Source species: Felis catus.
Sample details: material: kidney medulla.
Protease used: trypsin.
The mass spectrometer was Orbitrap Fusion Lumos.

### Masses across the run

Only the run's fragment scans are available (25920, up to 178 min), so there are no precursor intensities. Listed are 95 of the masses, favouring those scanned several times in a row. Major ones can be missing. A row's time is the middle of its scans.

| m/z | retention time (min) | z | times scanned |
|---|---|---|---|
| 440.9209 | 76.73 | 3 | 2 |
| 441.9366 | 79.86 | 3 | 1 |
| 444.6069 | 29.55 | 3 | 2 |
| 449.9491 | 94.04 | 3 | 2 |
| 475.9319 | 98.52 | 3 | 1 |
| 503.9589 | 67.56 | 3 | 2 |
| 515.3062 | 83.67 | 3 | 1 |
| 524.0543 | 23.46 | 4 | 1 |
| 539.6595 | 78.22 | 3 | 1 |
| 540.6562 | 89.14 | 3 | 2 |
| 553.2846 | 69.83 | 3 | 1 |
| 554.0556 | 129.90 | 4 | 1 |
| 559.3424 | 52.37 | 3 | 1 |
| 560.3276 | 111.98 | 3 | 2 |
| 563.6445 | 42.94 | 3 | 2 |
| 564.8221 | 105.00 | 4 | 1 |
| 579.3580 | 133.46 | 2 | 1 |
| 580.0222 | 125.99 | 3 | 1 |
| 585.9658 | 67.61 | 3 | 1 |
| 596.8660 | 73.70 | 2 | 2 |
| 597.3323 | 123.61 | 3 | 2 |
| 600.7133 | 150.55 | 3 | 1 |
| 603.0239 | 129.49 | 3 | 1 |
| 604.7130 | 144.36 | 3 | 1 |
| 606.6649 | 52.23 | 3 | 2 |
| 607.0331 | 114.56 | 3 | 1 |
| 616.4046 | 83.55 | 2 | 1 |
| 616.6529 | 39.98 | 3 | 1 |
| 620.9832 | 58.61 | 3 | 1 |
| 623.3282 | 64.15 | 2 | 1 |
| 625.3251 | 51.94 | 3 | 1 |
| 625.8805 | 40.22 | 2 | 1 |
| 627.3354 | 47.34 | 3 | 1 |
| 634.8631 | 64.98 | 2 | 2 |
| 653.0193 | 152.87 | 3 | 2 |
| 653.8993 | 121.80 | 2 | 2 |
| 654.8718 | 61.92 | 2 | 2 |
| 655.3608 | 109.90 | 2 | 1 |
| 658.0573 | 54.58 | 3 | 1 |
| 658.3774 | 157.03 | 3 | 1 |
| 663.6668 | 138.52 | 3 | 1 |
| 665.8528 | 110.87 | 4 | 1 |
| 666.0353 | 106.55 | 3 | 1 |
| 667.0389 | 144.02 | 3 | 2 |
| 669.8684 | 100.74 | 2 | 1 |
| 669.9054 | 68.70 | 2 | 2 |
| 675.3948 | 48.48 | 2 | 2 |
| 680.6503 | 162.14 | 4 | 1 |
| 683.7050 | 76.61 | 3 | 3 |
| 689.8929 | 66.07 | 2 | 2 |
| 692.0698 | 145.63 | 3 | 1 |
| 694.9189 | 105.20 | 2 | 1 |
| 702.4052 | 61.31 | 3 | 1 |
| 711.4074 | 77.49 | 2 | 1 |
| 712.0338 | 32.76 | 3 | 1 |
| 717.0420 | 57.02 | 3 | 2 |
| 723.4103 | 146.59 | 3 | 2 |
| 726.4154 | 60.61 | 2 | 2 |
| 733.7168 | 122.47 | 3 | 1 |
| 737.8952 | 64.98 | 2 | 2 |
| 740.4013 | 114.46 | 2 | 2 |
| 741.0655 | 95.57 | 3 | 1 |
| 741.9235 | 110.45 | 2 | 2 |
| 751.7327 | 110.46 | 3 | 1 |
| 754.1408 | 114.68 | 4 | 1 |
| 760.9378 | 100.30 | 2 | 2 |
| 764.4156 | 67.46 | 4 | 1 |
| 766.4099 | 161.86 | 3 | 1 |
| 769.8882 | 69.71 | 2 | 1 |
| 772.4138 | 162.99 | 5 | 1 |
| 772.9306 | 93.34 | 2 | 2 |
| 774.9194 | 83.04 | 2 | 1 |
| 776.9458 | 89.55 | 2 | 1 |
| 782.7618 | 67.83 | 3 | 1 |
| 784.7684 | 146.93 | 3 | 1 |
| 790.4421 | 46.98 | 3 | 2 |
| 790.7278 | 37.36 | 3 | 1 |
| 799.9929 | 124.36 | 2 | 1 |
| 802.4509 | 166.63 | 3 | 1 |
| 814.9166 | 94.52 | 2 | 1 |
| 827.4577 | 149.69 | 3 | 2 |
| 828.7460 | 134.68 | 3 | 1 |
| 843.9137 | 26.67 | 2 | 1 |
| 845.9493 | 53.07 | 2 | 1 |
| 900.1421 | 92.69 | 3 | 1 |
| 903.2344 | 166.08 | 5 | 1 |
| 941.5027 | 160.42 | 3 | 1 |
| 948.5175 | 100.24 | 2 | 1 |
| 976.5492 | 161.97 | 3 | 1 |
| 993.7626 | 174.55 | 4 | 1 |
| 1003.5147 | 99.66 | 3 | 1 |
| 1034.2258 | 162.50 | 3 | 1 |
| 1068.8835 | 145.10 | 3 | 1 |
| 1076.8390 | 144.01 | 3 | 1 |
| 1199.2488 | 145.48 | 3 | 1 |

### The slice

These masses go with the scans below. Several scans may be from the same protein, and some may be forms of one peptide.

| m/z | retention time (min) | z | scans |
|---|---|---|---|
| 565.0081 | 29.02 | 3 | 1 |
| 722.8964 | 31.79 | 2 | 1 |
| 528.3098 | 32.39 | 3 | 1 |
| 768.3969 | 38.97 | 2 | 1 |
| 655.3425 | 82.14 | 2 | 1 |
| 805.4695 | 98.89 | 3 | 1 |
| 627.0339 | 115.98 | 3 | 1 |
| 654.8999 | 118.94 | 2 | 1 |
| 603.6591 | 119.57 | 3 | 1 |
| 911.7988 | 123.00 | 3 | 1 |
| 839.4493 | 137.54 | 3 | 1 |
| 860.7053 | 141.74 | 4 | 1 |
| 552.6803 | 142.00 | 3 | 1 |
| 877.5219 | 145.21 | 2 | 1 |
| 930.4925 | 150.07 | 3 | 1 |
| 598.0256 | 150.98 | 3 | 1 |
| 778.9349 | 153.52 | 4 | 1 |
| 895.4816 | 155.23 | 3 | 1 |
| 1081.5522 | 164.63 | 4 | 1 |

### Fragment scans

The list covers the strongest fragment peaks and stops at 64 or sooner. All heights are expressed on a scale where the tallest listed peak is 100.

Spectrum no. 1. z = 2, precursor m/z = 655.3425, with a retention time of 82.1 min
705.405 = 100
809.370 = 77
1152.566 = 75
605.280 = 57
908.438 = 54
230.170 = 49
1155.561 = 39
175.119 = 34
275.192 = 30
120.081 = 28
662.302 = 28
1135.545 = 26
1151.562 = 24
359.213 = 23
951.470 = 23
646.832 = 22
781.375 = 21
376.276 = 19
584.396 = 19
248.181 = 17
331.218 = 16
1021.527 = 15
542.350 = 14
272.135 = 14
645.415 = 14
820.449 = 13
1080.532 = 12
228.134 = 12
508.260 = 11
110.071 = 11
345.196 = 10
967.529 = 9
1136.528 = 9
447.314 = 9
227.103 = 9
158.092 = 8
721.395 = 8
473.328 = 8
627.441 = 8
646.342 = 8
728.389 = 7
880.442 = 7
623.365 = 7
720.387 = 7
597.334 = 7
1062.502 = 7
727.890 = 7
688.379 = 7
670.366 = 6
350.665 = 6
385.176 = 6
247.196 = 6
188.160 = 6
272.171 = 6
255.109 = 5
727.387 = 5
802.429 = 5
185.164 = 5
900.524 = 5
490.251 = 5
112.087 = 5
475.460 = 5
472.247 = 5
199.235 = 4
What each peak is: 705.405 y6, 809.370 b5, 605.280 b3, 908.438 b6, 230.170 intact tag, 175.119 y1, 120.081 imm(F), 662.302 b4, 359.213 b1, 951.470 y8, 646.832 precursor-NH3^2+, 781.375 a5, 331.218 a1, 1021.527 b7, 272.135 y2-NH3, 228.134 internal LN, 158.092 y1-NH3, 646.342 precursor-H2O^2+, 880.442 a6, 688.379 y6-NH3, 490.251 b2, 112.087 imm(R-NH3), 472.247 b2-H2O
Ranked matches:
1. (tmt)-EMDGFVLNR [0.99]
Protein: L-gulonate 3-dehydrogenase (CRYL1, A0ABI7YSW0)

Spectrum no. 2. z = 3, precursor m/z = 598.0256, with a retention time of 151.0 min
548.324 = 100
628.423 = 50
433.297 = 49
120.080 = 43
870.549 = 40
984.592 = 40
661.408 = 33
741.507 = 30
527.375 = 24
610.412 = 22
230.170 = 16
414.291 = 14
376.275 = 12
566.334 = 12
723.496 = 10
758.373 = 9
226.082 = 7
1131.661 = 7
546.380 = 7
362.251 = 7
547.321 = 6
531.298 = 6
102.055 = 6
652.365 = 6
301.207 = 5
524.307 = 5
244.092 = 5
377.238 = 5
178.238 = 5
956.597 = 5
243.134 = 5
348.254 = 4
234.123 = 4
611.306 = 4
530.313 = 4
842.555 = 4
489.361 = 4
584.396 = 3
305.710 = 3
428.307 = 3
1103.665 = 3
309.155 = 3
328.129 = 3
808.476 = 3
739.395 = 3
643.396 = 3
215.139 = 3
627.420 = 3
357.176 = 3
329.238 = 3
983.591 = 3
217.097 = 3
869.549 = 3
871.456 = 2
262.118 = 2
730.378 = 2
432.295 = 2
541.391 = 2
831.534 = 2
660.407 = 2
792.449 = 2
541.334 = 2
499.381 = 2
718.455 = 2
What each peak is: 548.324 y3, 628.423 b4, 433.297 y2, 120.080 imm(F), 870.549 b6, 984.592 b7, 661.408 y4, 741.507 b5, 527.375 b3, 610.412 b4-H2O, 230.170 intact tag, 414.291 b2, 376.275 y1, 723.496 b5-H2O, 226.082 internal EN-H2O, 1131.661 b8, 531.298 y3-NH3, 102.055 imm(E), 301.207 b1, 244.092 internal EN, 956.597 a7, 243.134 internal LE, 234.123 internal NF-CO, 530.313 y3-H2O, 842.555 a6, 1103.665 a8, 808.476 y5, 643.396 y4-H2O, 215.139 internal LT, 357.176 internal LEN, 262.118 internal NF, 499.381 a3
Ranked matches:
1. (tmt)-ALLTLENFIN(deam)GK(tmt) [0.99]
Protein: Aldehyde dehydrogenase domain-containing protein (ALDH8A1, A0ABI7X8L8)

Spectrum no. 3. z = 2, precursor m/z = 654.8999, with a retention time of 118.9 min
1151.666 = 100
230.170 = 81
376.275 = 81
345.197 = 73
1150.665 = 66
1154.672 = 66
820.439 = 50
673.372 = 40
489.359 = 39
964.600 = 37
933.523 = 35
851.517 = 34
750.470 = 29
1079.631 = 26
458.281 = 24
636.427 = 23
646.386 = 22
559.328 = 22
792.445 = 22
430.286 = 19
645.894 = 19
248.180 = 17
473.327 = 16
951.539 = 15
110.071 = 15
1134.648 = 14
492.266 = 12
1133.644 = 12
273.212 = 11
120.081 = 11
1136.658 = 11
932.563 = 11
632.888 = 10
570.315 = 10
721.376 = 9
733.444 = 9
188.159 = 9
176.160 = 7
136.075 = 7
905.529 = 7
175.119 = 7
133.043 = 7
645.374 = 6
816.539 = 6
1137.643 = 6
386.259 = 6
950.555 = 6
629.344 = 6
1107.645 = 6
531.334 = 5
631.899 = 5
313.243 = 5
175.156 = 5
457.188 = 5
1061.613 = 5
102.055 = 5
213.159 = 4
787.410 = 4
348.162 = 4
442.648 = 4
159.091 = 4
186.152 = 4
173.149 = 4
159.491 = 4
What each peak is: 230.170 intact tag, 376.275 y1, 345.197 b1, 820.439 b5, 673.372 b4, 489.359 y2, 964.600 y6, 933.523 b6, 851.517 y5, 750.470 y4, 458.281 b2, 636.427 y3, 646.386 precursor-NH3^2+, 559.328 b3, 792.445 a5, 430.286 a2, 645.894 precursor-H2O^2+, 120.081 imm(F), 733.444 y4-NH3, 905.529 a6, 645.374 a4, 531.334 a3
Ranked matches:
1. (tmt)-DLTNFLK(tmt) [0.99]
Protein: Collagen type VI alpha 3 chain (COL6A3, A0ABI7X184)

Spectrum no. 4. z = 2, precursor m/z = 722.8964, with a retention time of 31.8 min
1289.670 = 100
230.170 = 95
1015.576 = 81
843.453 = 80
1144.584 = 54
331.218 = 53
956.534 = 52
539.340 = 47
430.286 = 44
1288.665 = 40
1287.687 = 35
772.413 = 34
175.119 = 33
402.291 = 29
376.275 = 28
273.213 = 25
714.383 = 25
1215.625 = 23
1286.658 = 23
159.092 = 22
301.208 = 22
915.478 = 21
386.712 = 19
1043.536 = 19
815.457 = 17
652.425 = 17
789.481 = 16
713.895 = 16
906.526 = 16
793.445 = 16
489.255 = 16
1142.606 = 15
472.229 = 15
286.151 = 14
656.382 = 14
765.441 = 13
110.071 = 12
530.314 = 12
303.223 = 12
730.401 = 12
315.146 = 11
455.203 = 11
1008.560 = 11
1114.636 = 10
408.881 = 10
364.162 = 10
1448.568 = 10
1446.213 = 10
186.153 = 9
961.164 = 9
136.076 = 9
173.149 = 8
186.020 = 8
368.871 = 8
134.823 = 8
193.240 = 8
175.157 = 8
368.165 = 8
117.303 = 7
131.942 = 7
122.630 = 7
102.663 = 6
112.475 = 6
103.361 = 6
What each peak is: 230.170 intact tag, 843.453 b7, 1144.584 y10, 956.534 b8, 772.413 b6, 175.119 y1, 273.213 a1, 714.383 precursor-NH3^2+, 159.092 imm(W), 301.208 b1, 915.478 y8, 1043.536 y9, 815.457 a7, 713.895 precursor-H2O^2+, 489.255 y3, 1142.606 b9, 472.229 y3-NH3, 286.151 y2-NH3, 530.314 b3, 730.401 y6
Ranked matches:
1. (tmt)-ATQGQGAIWQR [0.99]
Protein: SRCR domain-containing protein (PRSS12, A0ABI7X105)

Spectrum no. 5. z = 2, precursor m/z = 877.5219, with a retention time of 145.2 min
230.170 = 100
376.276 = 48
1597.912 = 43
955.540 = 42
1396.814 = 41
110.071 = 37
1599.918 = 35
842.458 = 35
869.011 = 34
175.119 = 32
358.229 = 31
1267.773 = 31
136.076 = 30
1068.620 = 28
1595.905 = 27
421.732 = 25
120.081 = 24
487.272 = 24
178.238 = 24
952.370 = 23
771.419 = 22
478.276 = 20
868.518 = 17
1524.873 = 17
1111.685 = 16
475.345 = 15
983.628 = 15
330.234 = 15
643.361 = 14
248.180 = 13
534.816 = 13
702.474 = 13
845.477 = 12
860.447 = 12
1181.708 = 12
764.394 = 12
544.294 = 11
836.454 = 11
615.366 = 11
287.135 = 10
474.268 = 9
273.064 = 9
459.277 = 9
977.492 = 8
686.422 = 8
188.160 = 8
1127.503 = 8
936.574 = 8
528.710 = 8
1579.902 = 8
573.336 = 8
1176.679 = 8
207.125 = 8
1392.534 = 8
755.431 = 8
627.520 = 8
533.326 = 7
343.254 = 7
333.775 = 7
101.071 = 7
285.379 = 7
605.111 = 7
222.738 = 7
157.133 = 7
What each peak is: 230.170 intact tag, 955.540 b7, 1396.814 y13, 842.458 b6, 869.011 precursor-NH3^2+, 175.119 y1, 358.229 b1, 1267.773 y12, 1068.620 b8, 487.272 b2, 771.419 b5, 868.518 precursor-H2O^2+, 1111.685 y10, 983.628 y9, 330.234 a1, 643.361 b4, 1181.708 b9, 544.294 b3, 615.366 a4, 287.135 y2-NH3, 474.268 y4, 459.277 a2, 686.422 y6, 573.336 y5, 101.071 imm(Q)
Ranked matches:
1. (tmt)-QEGVQALILVGLER [0.99]
Protein: Collagen type VI alpha 3 chain (COL6A3, A0ABI7X184)

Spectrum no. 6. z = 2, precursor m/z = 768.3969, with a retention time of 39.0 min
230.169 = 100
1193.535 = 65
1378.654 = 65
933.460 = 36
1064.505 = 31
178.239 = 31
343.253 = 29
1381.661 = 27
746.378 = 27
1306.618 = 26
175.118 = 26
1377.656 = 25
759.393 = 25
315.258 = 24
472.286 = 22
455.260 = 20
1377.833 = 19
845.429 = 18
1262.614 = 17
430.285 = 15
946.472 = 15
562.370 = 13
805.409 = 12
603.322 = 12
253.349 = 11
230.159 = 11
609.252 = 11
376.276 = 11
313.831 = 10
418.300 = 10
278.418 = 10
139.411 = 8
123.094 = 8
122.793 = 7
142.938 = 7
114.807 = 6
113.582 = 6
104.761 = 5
What each peak is: 230.169 intact tag, 1193.535 y11, 933.460 b7, 1064.505 b8, 343.253 b1, 175.118 y1, 759.393 precursor-H2O^2+, 315.258 a1, 472.286 y4, 455.260 y4-NH3, 845.429 y8, 1262.614 b10, 430.285 b2, 946.472 y9, 805.409 b6, 603.322 y5
Ranked matches:
1. (tmt)-ISC(cam)TGGQMPTVR [0.99]
Protein: Collagen type VI alpha 3 chain (COL6A3, A0ABI7X184)

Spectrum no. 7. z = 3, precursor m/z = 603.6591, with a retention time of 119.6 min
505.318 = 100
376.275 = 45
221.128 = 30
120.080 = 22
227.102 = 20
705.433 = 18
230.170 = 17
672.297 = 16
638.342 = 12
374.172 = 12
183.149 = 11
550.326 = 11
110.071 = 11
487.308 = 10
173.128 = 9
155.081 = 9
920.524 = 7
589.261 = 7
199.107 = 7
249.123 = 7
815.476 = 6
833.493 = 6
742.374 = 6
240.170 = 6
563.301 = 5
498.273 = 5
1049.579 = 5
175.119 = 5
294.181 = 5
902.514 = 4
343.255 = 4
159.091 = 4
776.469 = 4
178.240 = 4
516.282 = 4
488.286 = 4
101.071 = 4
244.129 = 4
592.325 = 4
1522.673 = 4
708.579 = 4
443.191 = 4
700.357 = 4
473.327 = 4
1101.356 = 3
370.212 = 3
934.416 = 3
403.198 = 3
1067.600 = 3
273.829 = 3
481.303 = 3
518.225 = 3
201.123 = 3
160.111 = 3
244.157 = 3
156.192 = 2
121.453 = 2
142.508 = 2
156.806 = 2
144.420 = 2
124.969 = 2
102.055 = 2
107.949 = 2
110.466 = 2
What each peak is: 505.318 y2, 376.275 y1, 221.128 a2, 120.080 imm(F), 227.102 internal PE, 705.433 y4, 230.170 intact tag, 638.342 y10-H2O^2+, 374.172 internal PEF, 487.308 y2-H2O, 173.128 internal TV-CO, 155.081 internal GP, 920.524 y7, 589.261 internal PEFSGA, 199.107 internal PE-CO, 249.123 b2, 815.476 y6-H2O, 833.493 y6, 742.374 b7, 498.273 b5-H2O, 1049.579 y8-H2O, 294.181 y3-NH3^2+, 902.514 y7-H2O, 776.469 y5, 516.282 b5, 488.286 y2-NH3, 403.198 b4, 1067.600 y8, 518.225 internal PEFSG, 201.123 internal TV, 244.157 y2-H2O^2+, 102.055 imm(E)
Ranked matches:
1. TFGPIPEFSGATVEK(tmt) [0.99]
Protein: L-gulonate 3-dehydrogenase (CRYL1, A0ABI7YSW0)

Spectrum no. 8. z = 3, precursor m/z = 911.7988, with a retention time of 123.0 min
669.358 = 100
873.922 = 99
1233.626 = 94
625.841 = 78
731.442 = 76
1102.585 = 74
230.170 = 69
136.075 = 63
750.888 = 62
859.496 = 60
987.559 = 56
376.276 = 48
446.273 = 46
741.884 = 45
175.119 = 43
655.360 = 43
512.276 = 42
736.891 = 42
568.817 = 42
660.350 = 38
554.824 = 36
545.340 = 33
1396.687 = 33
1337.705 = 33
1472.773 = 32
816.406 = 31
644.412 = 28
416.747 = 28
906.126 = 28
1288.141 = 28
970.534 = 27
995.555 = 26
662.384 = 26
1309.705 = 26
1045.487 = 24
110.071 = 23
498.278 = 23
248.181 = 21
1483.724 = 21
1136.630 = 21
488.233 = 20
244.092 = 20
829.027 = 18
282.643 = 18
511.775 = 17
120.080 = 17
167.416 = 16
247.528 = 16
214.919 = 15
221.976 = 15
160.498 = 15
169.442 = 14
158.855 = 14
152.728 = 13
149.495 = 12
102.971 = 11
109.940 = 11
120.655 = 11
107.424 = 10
What each peak is: 669.358 b9^2+, 873.922 b12^2+, 1233.626 y11, 625.841 b8^2+, 731.442 y7, 1102.585 y10, 230.170 intact tag, 136.075 imm(Y), 750.888 b10^2+, 859.496 y8, 987.559 y9, 446.273 y4, 741.884 b10-H2O^2+, 175.119 y1, 512.276 b6^2+, 568.817 b7^2+, 660.350 b9-H2O^2+, 545.340 y5, 1396.687 y12, 1337.705 b9, 816.406 b11^2+, 644.412 y6, 906.126 precursor-NH3^3+, 970.534 y9-NH3, 1309.705 a9, 1045.487 b15^2+, 1483.724 y13, 1136.630 b7, 244.092 internal DQ, 120.080 imm(F)
Ranked matches:
1. (tmt)-TRPEFYLNSYMDQQSVVSAIR [0.99]
Protein: Collagen type VI alpha 3 chain (COL6A3, A0ABI7X184)

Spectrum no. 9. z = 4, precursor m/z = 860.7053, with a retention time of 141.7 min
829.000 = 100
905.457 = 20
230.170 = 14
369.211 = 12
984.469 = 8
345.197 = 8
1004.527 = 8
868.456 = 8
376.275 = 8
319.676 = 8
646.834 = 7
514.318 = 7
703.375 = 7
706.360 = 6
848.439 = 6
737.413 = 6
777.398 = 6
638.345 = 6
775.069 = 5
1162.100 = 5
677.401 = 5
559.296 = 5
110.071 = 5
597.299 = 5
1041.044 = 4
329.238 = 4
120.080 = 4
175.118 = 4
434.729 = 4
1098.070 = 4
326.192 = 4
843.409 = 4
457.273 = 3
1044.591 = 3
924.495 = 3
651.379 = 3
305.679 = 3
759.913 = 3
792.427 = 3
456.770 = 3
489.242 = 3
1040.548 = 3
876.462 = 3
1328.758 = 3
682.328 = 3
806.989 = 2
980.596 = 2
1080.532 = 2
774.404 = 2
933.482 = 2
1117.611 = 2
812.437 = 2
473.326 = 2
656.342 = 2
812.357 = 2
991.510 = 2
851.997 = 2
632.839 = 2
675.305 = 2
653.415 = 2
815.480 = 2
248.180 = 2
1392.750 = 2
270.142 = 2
What each peak is: none
Ranked matches: unassigned

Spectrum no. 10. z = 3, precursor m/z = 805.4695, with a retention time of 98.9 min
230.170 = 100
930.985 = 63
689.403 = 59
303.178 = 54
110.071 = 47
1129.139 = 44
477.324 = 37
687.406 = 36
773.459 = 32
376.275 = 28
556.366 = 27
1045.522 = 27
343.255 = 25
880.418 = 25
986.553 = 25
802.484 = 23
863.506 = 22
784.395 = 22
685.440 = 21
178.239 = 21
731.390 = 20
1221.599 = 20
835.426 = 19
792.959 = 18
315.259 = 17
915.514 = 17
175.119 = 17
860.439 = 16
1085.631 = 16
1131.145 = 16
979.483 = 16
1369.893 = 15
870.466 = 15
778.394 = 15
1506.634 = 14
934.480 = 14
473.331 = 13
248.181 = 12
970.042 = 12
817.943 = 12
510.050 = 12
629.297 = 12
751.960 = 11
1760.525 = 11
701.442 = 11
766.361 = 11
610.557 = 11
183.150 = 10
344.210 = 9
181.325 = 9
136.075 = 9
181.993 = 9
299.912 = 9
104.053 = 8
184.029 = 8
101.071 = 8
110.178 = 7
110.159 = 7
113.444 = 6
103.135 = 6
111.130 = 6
What each peak is: 230.170 intact tag, 689.403 y4, 477.324 y2, 376.275 y1, 1045.522 b7, 343.255 b1, 802.484 y5, 863.506 b11^2+, 685.440 y8^2+, 731.390 b4, 315.259 a1, 860.439 b5, 1369.893 y8, 104.053 imm(M), 101.071 imm(Q)
Ranked matches:
1. (tmt)-IMQEEGQPLK(tmt)LPDTK(tmt) [0.99]
Protein: PAT complex subunit CCDC47 (CCDC47, A0ABI7XCE1)
Apparently also in the isolation window: (tmt)-LVNMLDAVQENQHNM(ox)EQR (3+, m/z 805.40): 175.119 y1, 303.178 y2, 556.366 b3, 687.406 b4, 915.514 b6, 986.553 b7

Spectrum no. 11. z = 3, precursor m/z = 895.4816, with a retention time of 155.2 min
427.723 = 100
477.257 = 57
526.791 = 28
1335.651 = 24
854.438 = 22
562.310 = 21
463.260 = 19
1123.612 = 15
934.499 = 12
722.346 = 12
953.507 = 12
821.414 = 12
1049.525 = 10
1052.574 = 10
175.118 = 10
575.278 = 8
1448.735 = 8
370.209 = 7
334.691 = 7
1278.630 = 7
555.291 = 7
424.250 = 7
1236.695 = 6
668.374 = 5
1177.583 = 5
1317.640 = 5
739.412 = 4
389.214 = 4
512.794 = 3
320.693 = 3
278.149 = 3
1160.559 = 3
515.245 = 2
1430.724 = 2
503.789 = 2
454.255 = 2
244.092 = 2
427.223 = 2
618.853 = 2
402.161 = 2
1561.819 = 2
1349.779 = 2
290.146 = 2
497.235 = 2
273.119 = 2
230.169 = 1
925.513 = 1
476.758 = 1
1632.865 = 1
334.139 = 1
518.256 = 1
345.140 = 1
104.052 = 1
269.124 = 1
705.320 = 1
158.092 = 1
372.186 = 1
What each peak is: 427.723 b6^2+, 477.257 b7^2+, 526.791 b8^2+, 1335.651 y12, 854.438 b6, 562.310 b9^2+, 1123.612 b9, 934.499 y8, 722.346 y6, 953.507 b7, 821.414 y7, 1049.525 y9, 1052.574 b8, 175.118 y1, 575.278 y5, 1448.735 y13, 370.209 b5^2+, 334.691 b4^2+, 1278.630 y11, 555.291 b3, 424.250 b2, 1236.695 b10, 668.374 b4, 1177.583 y10, 1317.640 y12-H2O, 739.412 b5, 389.214 y3, 278.149 b3^2+, 1160.559 y10-NH3, 1430.724 y13-H2O, 244.092 internal QD, 618.853 b10^2+, 402.161 internal GTQD, 1561.819 y14, 1349.779 b11, 290.146 y2, 273.119 y2-NH3, 230.169 intact tag, 925.513 a7, 1632.865 y15, 334.139 internal FGE, 518.256 y4, 345.140 internal TQD, 104.052 imm(M), 705.320 y6-NH3, 158.092 y1-NH3, 372.186 y3-NH3
Ranked matches:
1. (tmt)-GHMLADVVAIIGTQDIVFGEVDR [0.99]
Protein: NADH dehydrogenase [ubiquinone] iron-sulfur protein 2, mitochondrial (NDUFS2, A0ABI7XZL4)

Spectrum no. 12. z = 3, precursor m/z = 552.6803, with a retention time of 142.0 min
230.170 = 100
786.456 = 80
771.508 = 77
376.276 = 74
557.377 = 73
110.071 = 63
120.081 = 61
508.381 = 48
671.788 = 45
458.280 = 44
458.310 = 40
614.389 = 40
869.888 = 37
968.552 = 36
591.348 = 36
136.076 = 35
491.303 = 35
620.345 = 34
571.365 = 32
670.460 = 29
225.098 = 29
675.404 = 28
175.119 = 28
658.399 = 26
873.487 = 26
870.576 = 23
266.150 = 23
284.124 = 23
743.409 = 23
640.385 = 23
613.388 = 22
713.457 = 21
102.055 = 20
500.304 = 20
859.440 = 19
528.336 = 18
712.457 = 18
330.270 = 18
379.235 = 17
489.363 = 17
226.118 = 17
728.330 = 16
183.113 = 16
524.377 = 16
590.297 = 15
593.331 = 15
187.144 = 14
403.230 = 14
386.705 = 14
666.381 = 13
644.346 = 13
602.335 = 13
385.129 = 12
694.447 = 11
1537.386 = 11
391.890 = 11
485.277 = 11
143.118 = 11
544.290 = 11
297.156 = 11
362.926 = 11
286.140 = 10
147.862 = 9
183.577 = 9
What each peak is: 230.170 intact tag, 786.456 b5, 771.508 y7, 557.377 y5, 458.280 b2, 458.310 y4, 968.552 b7-H2O, 491.303 y9-NH3^2+, 571.365 b3, 670.460 y6, 175.119 y1, 658.399 b4, 870.576 y8, 640.385 b4-H2O, 102.055 imm(E)
Ranked matches:
1. (tmt)-VEISQVTIVGIIR [0.99]
Protein: Replication protein A C-terminal domain-containing protein (RPA2, A0ABI7Z4X7)

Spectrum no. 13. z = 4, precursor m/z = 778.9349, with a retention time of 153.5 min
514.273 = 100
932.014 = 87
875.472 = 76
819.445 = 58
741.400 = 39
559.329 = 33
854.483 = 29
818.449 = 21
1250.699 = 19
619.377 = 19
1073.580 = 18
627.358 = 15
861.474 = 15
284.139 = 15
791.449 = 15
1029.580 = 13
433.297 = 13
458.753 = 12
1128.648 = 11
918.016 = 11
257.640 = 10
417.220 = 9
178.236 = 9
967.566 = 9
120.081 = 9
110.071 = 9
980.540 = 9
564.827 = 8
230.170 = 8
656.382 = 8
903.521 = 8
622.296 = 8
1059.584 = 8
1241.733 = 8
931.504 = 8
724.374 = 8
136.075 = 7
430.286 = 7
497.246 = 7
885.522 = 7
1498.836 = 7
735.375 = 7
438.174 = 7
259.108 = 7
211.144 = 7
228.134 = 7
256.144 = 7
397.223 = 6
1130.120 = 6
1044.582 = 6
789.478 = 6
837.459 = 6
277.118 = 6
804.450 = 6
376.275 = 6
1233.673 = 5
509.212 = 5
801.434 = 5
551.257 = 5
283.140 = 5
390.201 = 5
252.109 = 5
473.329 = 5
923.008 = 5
What each peak is: 514.273 y5, 932.014 b15^2+, 875.472 b14^2+, 819.445 b5, 741.400 y7, 559.329 b3, 854.483 y8, 818.449 b13^2+, 1250.699 y11, 1073.580 b17^2+, 627.358 y6, 284.139 internal PW, 791.449 a5, 1029.580 b7, 1128.648 b8, 257.640 y5^2+, 417.220 y4, 967.566 y9, 110.071 imm(H), 980.540 b16^2+, 230.170 intact tag, 656.382 b4, 1241.733 b9, 724.374 y7-NH3, 136.075 imm(Y), 430.286 b2, 497.246 y5-NH3, 1498.836 b12, 438.174 internal GEHN, 211.144 internal PL, 228.134 internal NI, 256.144 internal PW-CO, 397.223 internal IPW, 1130.120 b18^2+, 837.459 y8-NH3, 1233.673 y11-NH3, 801.434 b5-H2O, 283.140 internal PGQ, 252.109 internal HN, 923.008 b15-H2O^2+
Ranked matches:
1. (tmt)-TVEPYPLVIAGEHNIPWLLNLPGQGR [0.99]
Protein: Gamma-glutamylaminecyclotransferase (GGACT, A0ABI7WN98)

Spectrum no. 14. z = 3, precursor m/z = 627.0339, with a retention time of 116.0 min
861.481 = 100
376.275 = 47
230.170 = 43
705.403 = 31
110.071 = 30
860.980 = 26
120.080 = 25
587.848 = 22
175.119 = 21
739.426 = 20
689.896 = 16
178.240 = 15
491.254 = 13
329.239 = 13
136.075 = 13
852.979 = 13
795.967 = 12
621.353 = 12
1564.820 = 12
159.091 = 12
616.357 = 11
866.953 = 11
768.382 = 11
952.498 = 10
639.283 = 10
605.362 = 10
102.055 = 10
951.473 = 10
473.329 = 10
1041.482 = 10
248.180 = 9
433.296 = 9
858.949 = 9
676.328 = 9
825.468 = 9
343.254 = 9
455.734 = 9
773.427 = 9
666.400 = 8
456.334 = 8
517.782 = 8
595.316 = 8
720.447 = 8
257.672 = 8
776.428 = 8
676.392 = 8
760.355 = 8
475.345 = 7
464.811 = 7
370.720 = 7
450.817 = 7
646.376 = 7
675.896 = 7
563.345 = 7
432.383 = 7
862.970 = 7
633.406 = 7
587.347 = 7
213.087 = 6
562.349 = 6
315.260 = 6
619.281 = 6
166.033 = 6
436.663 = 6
Compared with scan 1, the neutral mass is about 569.41 Da heavier. The peaks in common include that scan's y1, y6 and y8.
What each peak is: 230.170 intact tag, 705.403 y6, 120.080 imm(F), 587.848 b6^2+, 175.119 y1, 739.426 b9^2+, 689.896 b8^2+, 329.239 b1, 852.979 b11^2+, 795.967 b10^2+, 621.353 precursor-NH3^3+, 616.357 b7^2+, 102.055 imm(E), 951.473 y8, 464.811 b4^2+
Ranked matches:
1. (tmt)-VLK(tmt)EMDGFVLNR [0.99]
Protein: L-gulonate 3-dehydrogenase (CRYL1, A0ABI7YSW0)

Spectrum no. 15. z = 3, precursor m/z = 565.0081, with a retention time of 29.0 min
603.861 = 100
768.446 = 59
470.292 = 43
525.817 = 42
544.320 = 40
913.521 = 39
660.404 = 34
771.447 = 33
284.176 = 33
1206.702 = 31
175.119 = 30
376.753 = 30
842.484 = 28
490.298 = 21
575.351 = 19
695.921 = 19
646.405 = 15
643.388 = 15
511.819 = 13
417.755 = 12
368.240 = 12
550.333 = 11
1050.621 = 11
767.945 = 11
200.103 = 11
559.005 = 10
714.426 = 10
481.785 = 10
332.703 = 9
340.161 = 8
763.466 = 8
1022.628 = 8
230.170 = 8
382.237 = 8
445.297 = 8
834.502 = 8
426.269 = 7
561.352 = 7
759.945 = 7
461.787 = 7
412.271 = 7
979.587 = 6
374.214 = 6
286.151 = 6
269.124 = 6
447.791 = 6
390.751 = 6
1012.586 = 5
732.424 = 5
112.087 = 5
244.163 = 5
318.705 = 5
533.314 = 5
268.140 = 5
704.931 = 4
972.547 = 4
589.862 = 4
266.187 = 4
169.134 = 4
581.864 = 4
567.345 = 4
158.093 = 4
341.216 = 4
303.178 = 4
What each peak is: 603.861 b11^2+, 470.292 b2-NH3, 525.817 b9^2+, 544.320 y5, 913.521 y10, 660.404 b12^2+, 771.447 y8, 284.176 b3-NH3^2+, 175.119 y1, 842.484 y9, 490.298 b8^2+, 575.351 b10^2+, 695.921 b13^2+, 643.388 y6, 417.755 b6-NH3^2+, 1050.621 b9, 200.103 internal AQ, 559.005 precursor-H2O^3+, 714.426 y7, 481.785 b8-NH3^2+, 332.703 b4-NH3^2+, 763.466 b5-NH3, 1022.628 a9, 230.170 intact tag, 382.237 b5-NH3^2+, 834.502 b6-NH3, 426.269 b6^2+, 759.945 b14^2+, 461.787 b7^2+, 979.587 b8, 374.214 y3, 286.151 y2-NH3, 390.751 b5^2+, 1012.586 y11, 112.087 imm(R-NH3), 244.163 b2^2+, 567.345 b3-NH3, 158.093 y1-NH3, 341.216 b4^2+, 303.178 y2
Ranked matches:
1. (tmt)-TRPPVAAGAVGLAQR [0.99]
Protein: Medium-chain specific acyl-CoA dehydrogenase, mitochondrial (ALDH1A3, A0ABI7Y1A1)

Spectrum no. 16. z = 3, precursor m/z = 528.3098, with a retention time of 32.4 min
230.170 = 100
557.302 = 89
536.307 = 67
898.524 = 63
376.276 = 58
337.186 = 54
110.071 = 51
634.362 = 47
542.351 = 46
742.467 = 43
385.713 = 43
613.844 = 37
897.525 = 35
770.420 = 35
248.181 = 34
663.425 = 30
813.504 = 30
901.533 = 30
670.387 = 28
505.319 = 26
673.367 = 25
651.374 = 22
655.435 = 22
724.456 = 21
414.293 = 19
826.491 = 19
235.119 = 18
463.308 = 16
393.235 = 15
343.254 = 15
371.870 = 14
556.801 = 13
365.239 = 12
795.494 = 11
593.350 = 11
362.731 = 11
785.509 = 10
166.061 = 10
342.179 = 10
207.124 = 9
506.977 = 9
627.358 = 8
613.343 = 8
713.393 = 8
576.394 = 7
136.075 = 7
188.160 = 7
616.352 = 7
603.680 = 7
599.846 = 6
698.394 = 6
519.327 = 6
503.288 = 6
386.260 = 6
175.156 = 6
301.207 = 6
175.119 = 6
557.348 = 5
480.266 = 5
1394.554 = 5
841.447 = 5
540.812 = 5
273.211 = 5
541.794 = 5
What each peak is: 230.170 intact tag, 536.307 y2, 376.276 y1, 337.186 y3^2+, 110.071 imm(H), 542.351 b3, 742.467 b5, 385.713 y4^2+, 770.420 y4, 813.504 b6, 673.367 y3, 655.435 b4, 724.456 b5-H2O, 414.293 b2, 343.254 b1, 795.494 b6-H2O, 785.509 a6
Ranked matches:
1. (tmt)-IAQLSAPHC(cam)K(tmt) [0.99]
Protein: Aldehyde dehydrogenase domain-containing protein (ALDH8A1, A0ABI7X8L8)

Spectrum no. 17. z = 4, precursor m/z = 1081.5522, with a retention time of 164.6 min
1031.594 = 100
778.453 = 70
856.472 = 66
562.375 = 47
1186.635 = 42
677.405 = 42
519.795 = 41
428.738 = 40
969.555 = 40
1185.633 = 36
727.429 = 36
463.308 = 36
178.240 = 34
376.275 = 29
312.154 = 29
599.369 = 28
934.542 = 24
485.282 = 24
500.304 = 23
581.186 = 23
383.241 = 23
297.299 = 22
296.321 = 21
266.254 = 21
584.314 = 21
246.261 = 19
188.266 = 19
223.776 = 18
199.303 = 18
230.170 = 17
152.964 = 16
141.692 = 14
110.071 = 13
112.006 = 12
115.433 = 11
What each peak is: 1031.594 y8, 778.453 y5, 856.472 b6, 562.375 y3, 1186.635 b9 13C, 677.405 y4, 969.555 b7, 1185.633 b9, 727.429 b5, 463.308 y2, 376.275 y1, 599.369 b4, 934.542 y7, 500.304 b3, 230.170 intact tag, 110.071 imm(H)
Ranked matches:
1. (tmt)-VGNVQELSELSEQVLETLHDAMHETLC(cam)PGVTDVSK(tmt) [0.90]
Protein: Collagen type VI alpha 3 chain (COL6A3, A0ABI7X184)

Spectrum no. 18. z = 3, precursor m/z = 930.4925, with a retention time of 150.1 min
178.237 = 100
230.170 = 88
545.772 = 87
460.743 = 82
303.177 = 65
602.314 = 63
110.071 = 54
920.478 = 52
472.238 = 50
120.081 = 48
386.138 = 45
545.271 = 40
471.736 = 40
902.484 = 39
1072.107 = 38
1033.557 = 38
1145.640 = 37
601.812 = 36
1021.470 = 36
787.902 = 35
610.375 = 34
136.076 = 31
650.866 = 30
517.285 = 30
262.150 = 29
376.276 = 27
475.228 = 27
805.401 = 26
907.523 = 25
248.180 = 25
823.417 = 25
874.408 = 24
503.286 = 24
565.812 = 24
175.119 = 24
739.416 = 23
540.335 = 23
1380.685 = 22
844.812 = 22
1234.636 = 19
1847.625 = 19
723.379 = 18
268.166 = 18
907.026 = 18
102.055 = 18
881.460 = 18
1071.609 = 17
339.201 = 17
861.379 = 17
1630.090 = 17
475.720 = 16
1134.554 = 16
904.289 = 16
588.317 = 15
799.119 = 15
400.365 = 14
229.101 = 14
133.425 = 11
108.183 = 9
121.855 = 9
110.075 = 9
What each peak is: 230.170 intact tag, 460.743 b7^2+, 110.071 imm(H), 920.478 b7, 120.081 imm(F), 902.484 y5, 1033.557 b8, 610.375 y3, 136.076 imm(Y), 650.866 b11^2+, 517.285 b8^2+, 376.276 y1, 565.812 b9^2+, 739.416 y4, 540.335 b4, 268.166 internal PLG, 102.055 imm(E), 339.201 b5^2+
Ranked matches:
1. (tmt)-PGGVHQDLPLGLMDDIYEFSK(tmt) [0.99]
Protein: NADH dehydrogenase [ubiquinone] iron-sulfur protein 2, mitochondrial (NDUFS2, A0ABI7XZL4)

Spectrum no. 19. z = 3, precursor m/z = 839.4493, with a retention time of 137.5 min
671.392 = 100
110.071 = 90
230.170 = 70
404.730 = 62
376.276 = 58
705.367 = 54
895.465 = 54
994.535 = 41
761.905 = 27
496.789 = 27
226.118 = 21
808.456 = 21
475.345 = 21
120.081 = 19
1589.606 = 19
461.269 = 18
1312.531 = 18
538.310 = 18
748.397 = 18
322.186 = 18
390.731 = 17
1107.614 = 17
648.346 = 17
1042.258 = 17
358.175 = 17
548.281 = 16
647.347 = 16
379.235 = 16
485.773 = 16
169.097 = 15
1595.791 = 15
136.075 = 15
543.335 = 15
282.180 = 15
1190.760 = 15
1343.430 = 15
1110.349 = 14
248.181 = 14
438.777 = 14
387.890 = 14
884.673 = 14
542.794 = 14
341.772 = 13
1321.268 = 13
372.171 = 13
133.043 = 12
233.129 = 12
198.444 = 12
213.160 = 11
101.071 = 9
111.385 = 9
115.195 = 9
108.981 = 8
What each peak is: 671.392 b4, 110.071 imm(H), 230.170 intact tag, 404.730 b5^2+, 705.367 b11^2+, 895.465 y7, 994.535 y8, 761.905 b12^2+, 496.789 b7^2+, 226.118 y3^2+, 808.456 b5, 120.081 imm(F), 461.269 b6^2+, 538.310 b8-H2O^2+, 748.397 y6, 322.186 y2, 1107.614 y9, 648.346 b10^2+, 548.281 y4, 647.347 y5, 1595.791 y14, 543.335 b3, 213.160 internal LV, 101.071 imm(Q)
Ranked matches:
1. (tmt)-AELQHIATSDNLVFTVPEFR [0.99]
Protein: Collagen type VI alpha 3 chain (COL6A3, A0ABI7X184)

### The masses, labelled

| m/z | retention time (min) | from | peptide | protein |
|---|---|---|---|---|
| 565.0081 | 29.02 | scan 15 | (tmt)-TRPPVAAGAVGLAQR | ALDH1A3 |
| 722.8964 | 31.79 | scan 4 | (tmt)-ATQGQGAIWQR | PRSS12 |
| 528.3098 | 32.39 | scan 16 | (tmt)-IAQLSAPHC(cam)K(tmt) | ALDH8A1 |
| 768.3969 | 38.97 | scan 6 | (tmt)-ISC(cam)TGGQMPTVR | COL6A3 |
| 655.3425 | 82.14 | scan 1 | (tmt)-EMDGFVLNR | CRYL1 |
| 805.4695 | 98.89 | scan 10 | (tmt)-IMQEEGQPLK(tmt)LPDTK(tmt) | CCDC47 |
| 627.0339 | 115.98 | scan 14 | (tmt)-VLK(tmt)EMDGFVLNR | CRYL1 |
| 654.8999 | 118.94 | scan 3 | (tmt)-DLTNFLK(tmt) | COL6A3 |
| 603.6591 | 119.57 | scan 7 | TFGPIPEFSGATVEK(tmt) | CRYL1 |
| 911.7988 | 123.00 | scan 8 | (tmt)-TRPEFYLNSYMDQQSVVSAIR | COL6A3 |
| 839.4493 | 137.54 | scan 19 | (tmt)-AELQHIATSDNLVFTVPEFR | COL6A3 |
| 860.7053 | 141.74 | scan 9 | not assigned | - |
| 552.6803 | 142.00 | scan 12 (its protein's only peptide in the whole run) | (tmt)-VEISQVTIVGIIR | RPA2 (rests on one peptide) |
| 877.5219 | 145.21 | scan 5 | (tmt)-QEGVQALILVGLER | COL6A3 |
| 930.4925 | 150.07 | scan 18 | (tmt)-PGGVHQDLPLGLMDDIYEFSK(tmt) | NDUFS2 |
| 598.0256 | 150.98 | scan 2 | (tmt)-ALLTLENFIN(deam)GK(tmt) | ALDH8A1 |
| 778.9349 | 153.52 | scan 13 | (tmt)-TVEPYPLVIAGEHNIPWLLNLPGQGR | GGACT |
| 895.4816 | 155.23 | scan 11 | (tmt)-GHMLADVVAIIGTQDIVFGEVDR | NDUFS2 |
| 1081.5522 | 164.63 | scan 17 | (tmt)-VGNVQELSELSEQVLETLHDAMHETLC(cam)PGVTDVSK(tmt) | COL6A3 |

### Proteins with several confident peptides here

- Scans 1, 7 and 14: 3 peptides of L-gulonate 3-dehydrogenase (CRYL1, A0ABI7YSW0). These scans cover residues 186-197 and 265-279 of its 319 residues.
- Scans 2 and 16: 2 peptides of Aldehyde dehydrogenase domain-containing protein (ALDH8A1, A0ABI7X8L8). These scans cover residues 37-48 and 270-279 of its 518 residues.
- Scans 3, 5, 6, 8, 17 and 19: 6 peptides of Collagen type VI alpha 3 chain (COL6A3, A0ABI7X184). These scans cover residues 181-200, 870-890, 1593-1627, 1669-1680, 1765-1778 and 2367-2373 of its 2972 residues.
- Scans 11 and 18: 2 peptides of NADH dehydrogenase [ubiquinone] iron-sulfur protein 2, mitochondrial (NDUFS2, A0ABI7XZL4). These scans cover residues 255-275 and 467-489 of its 489 residues.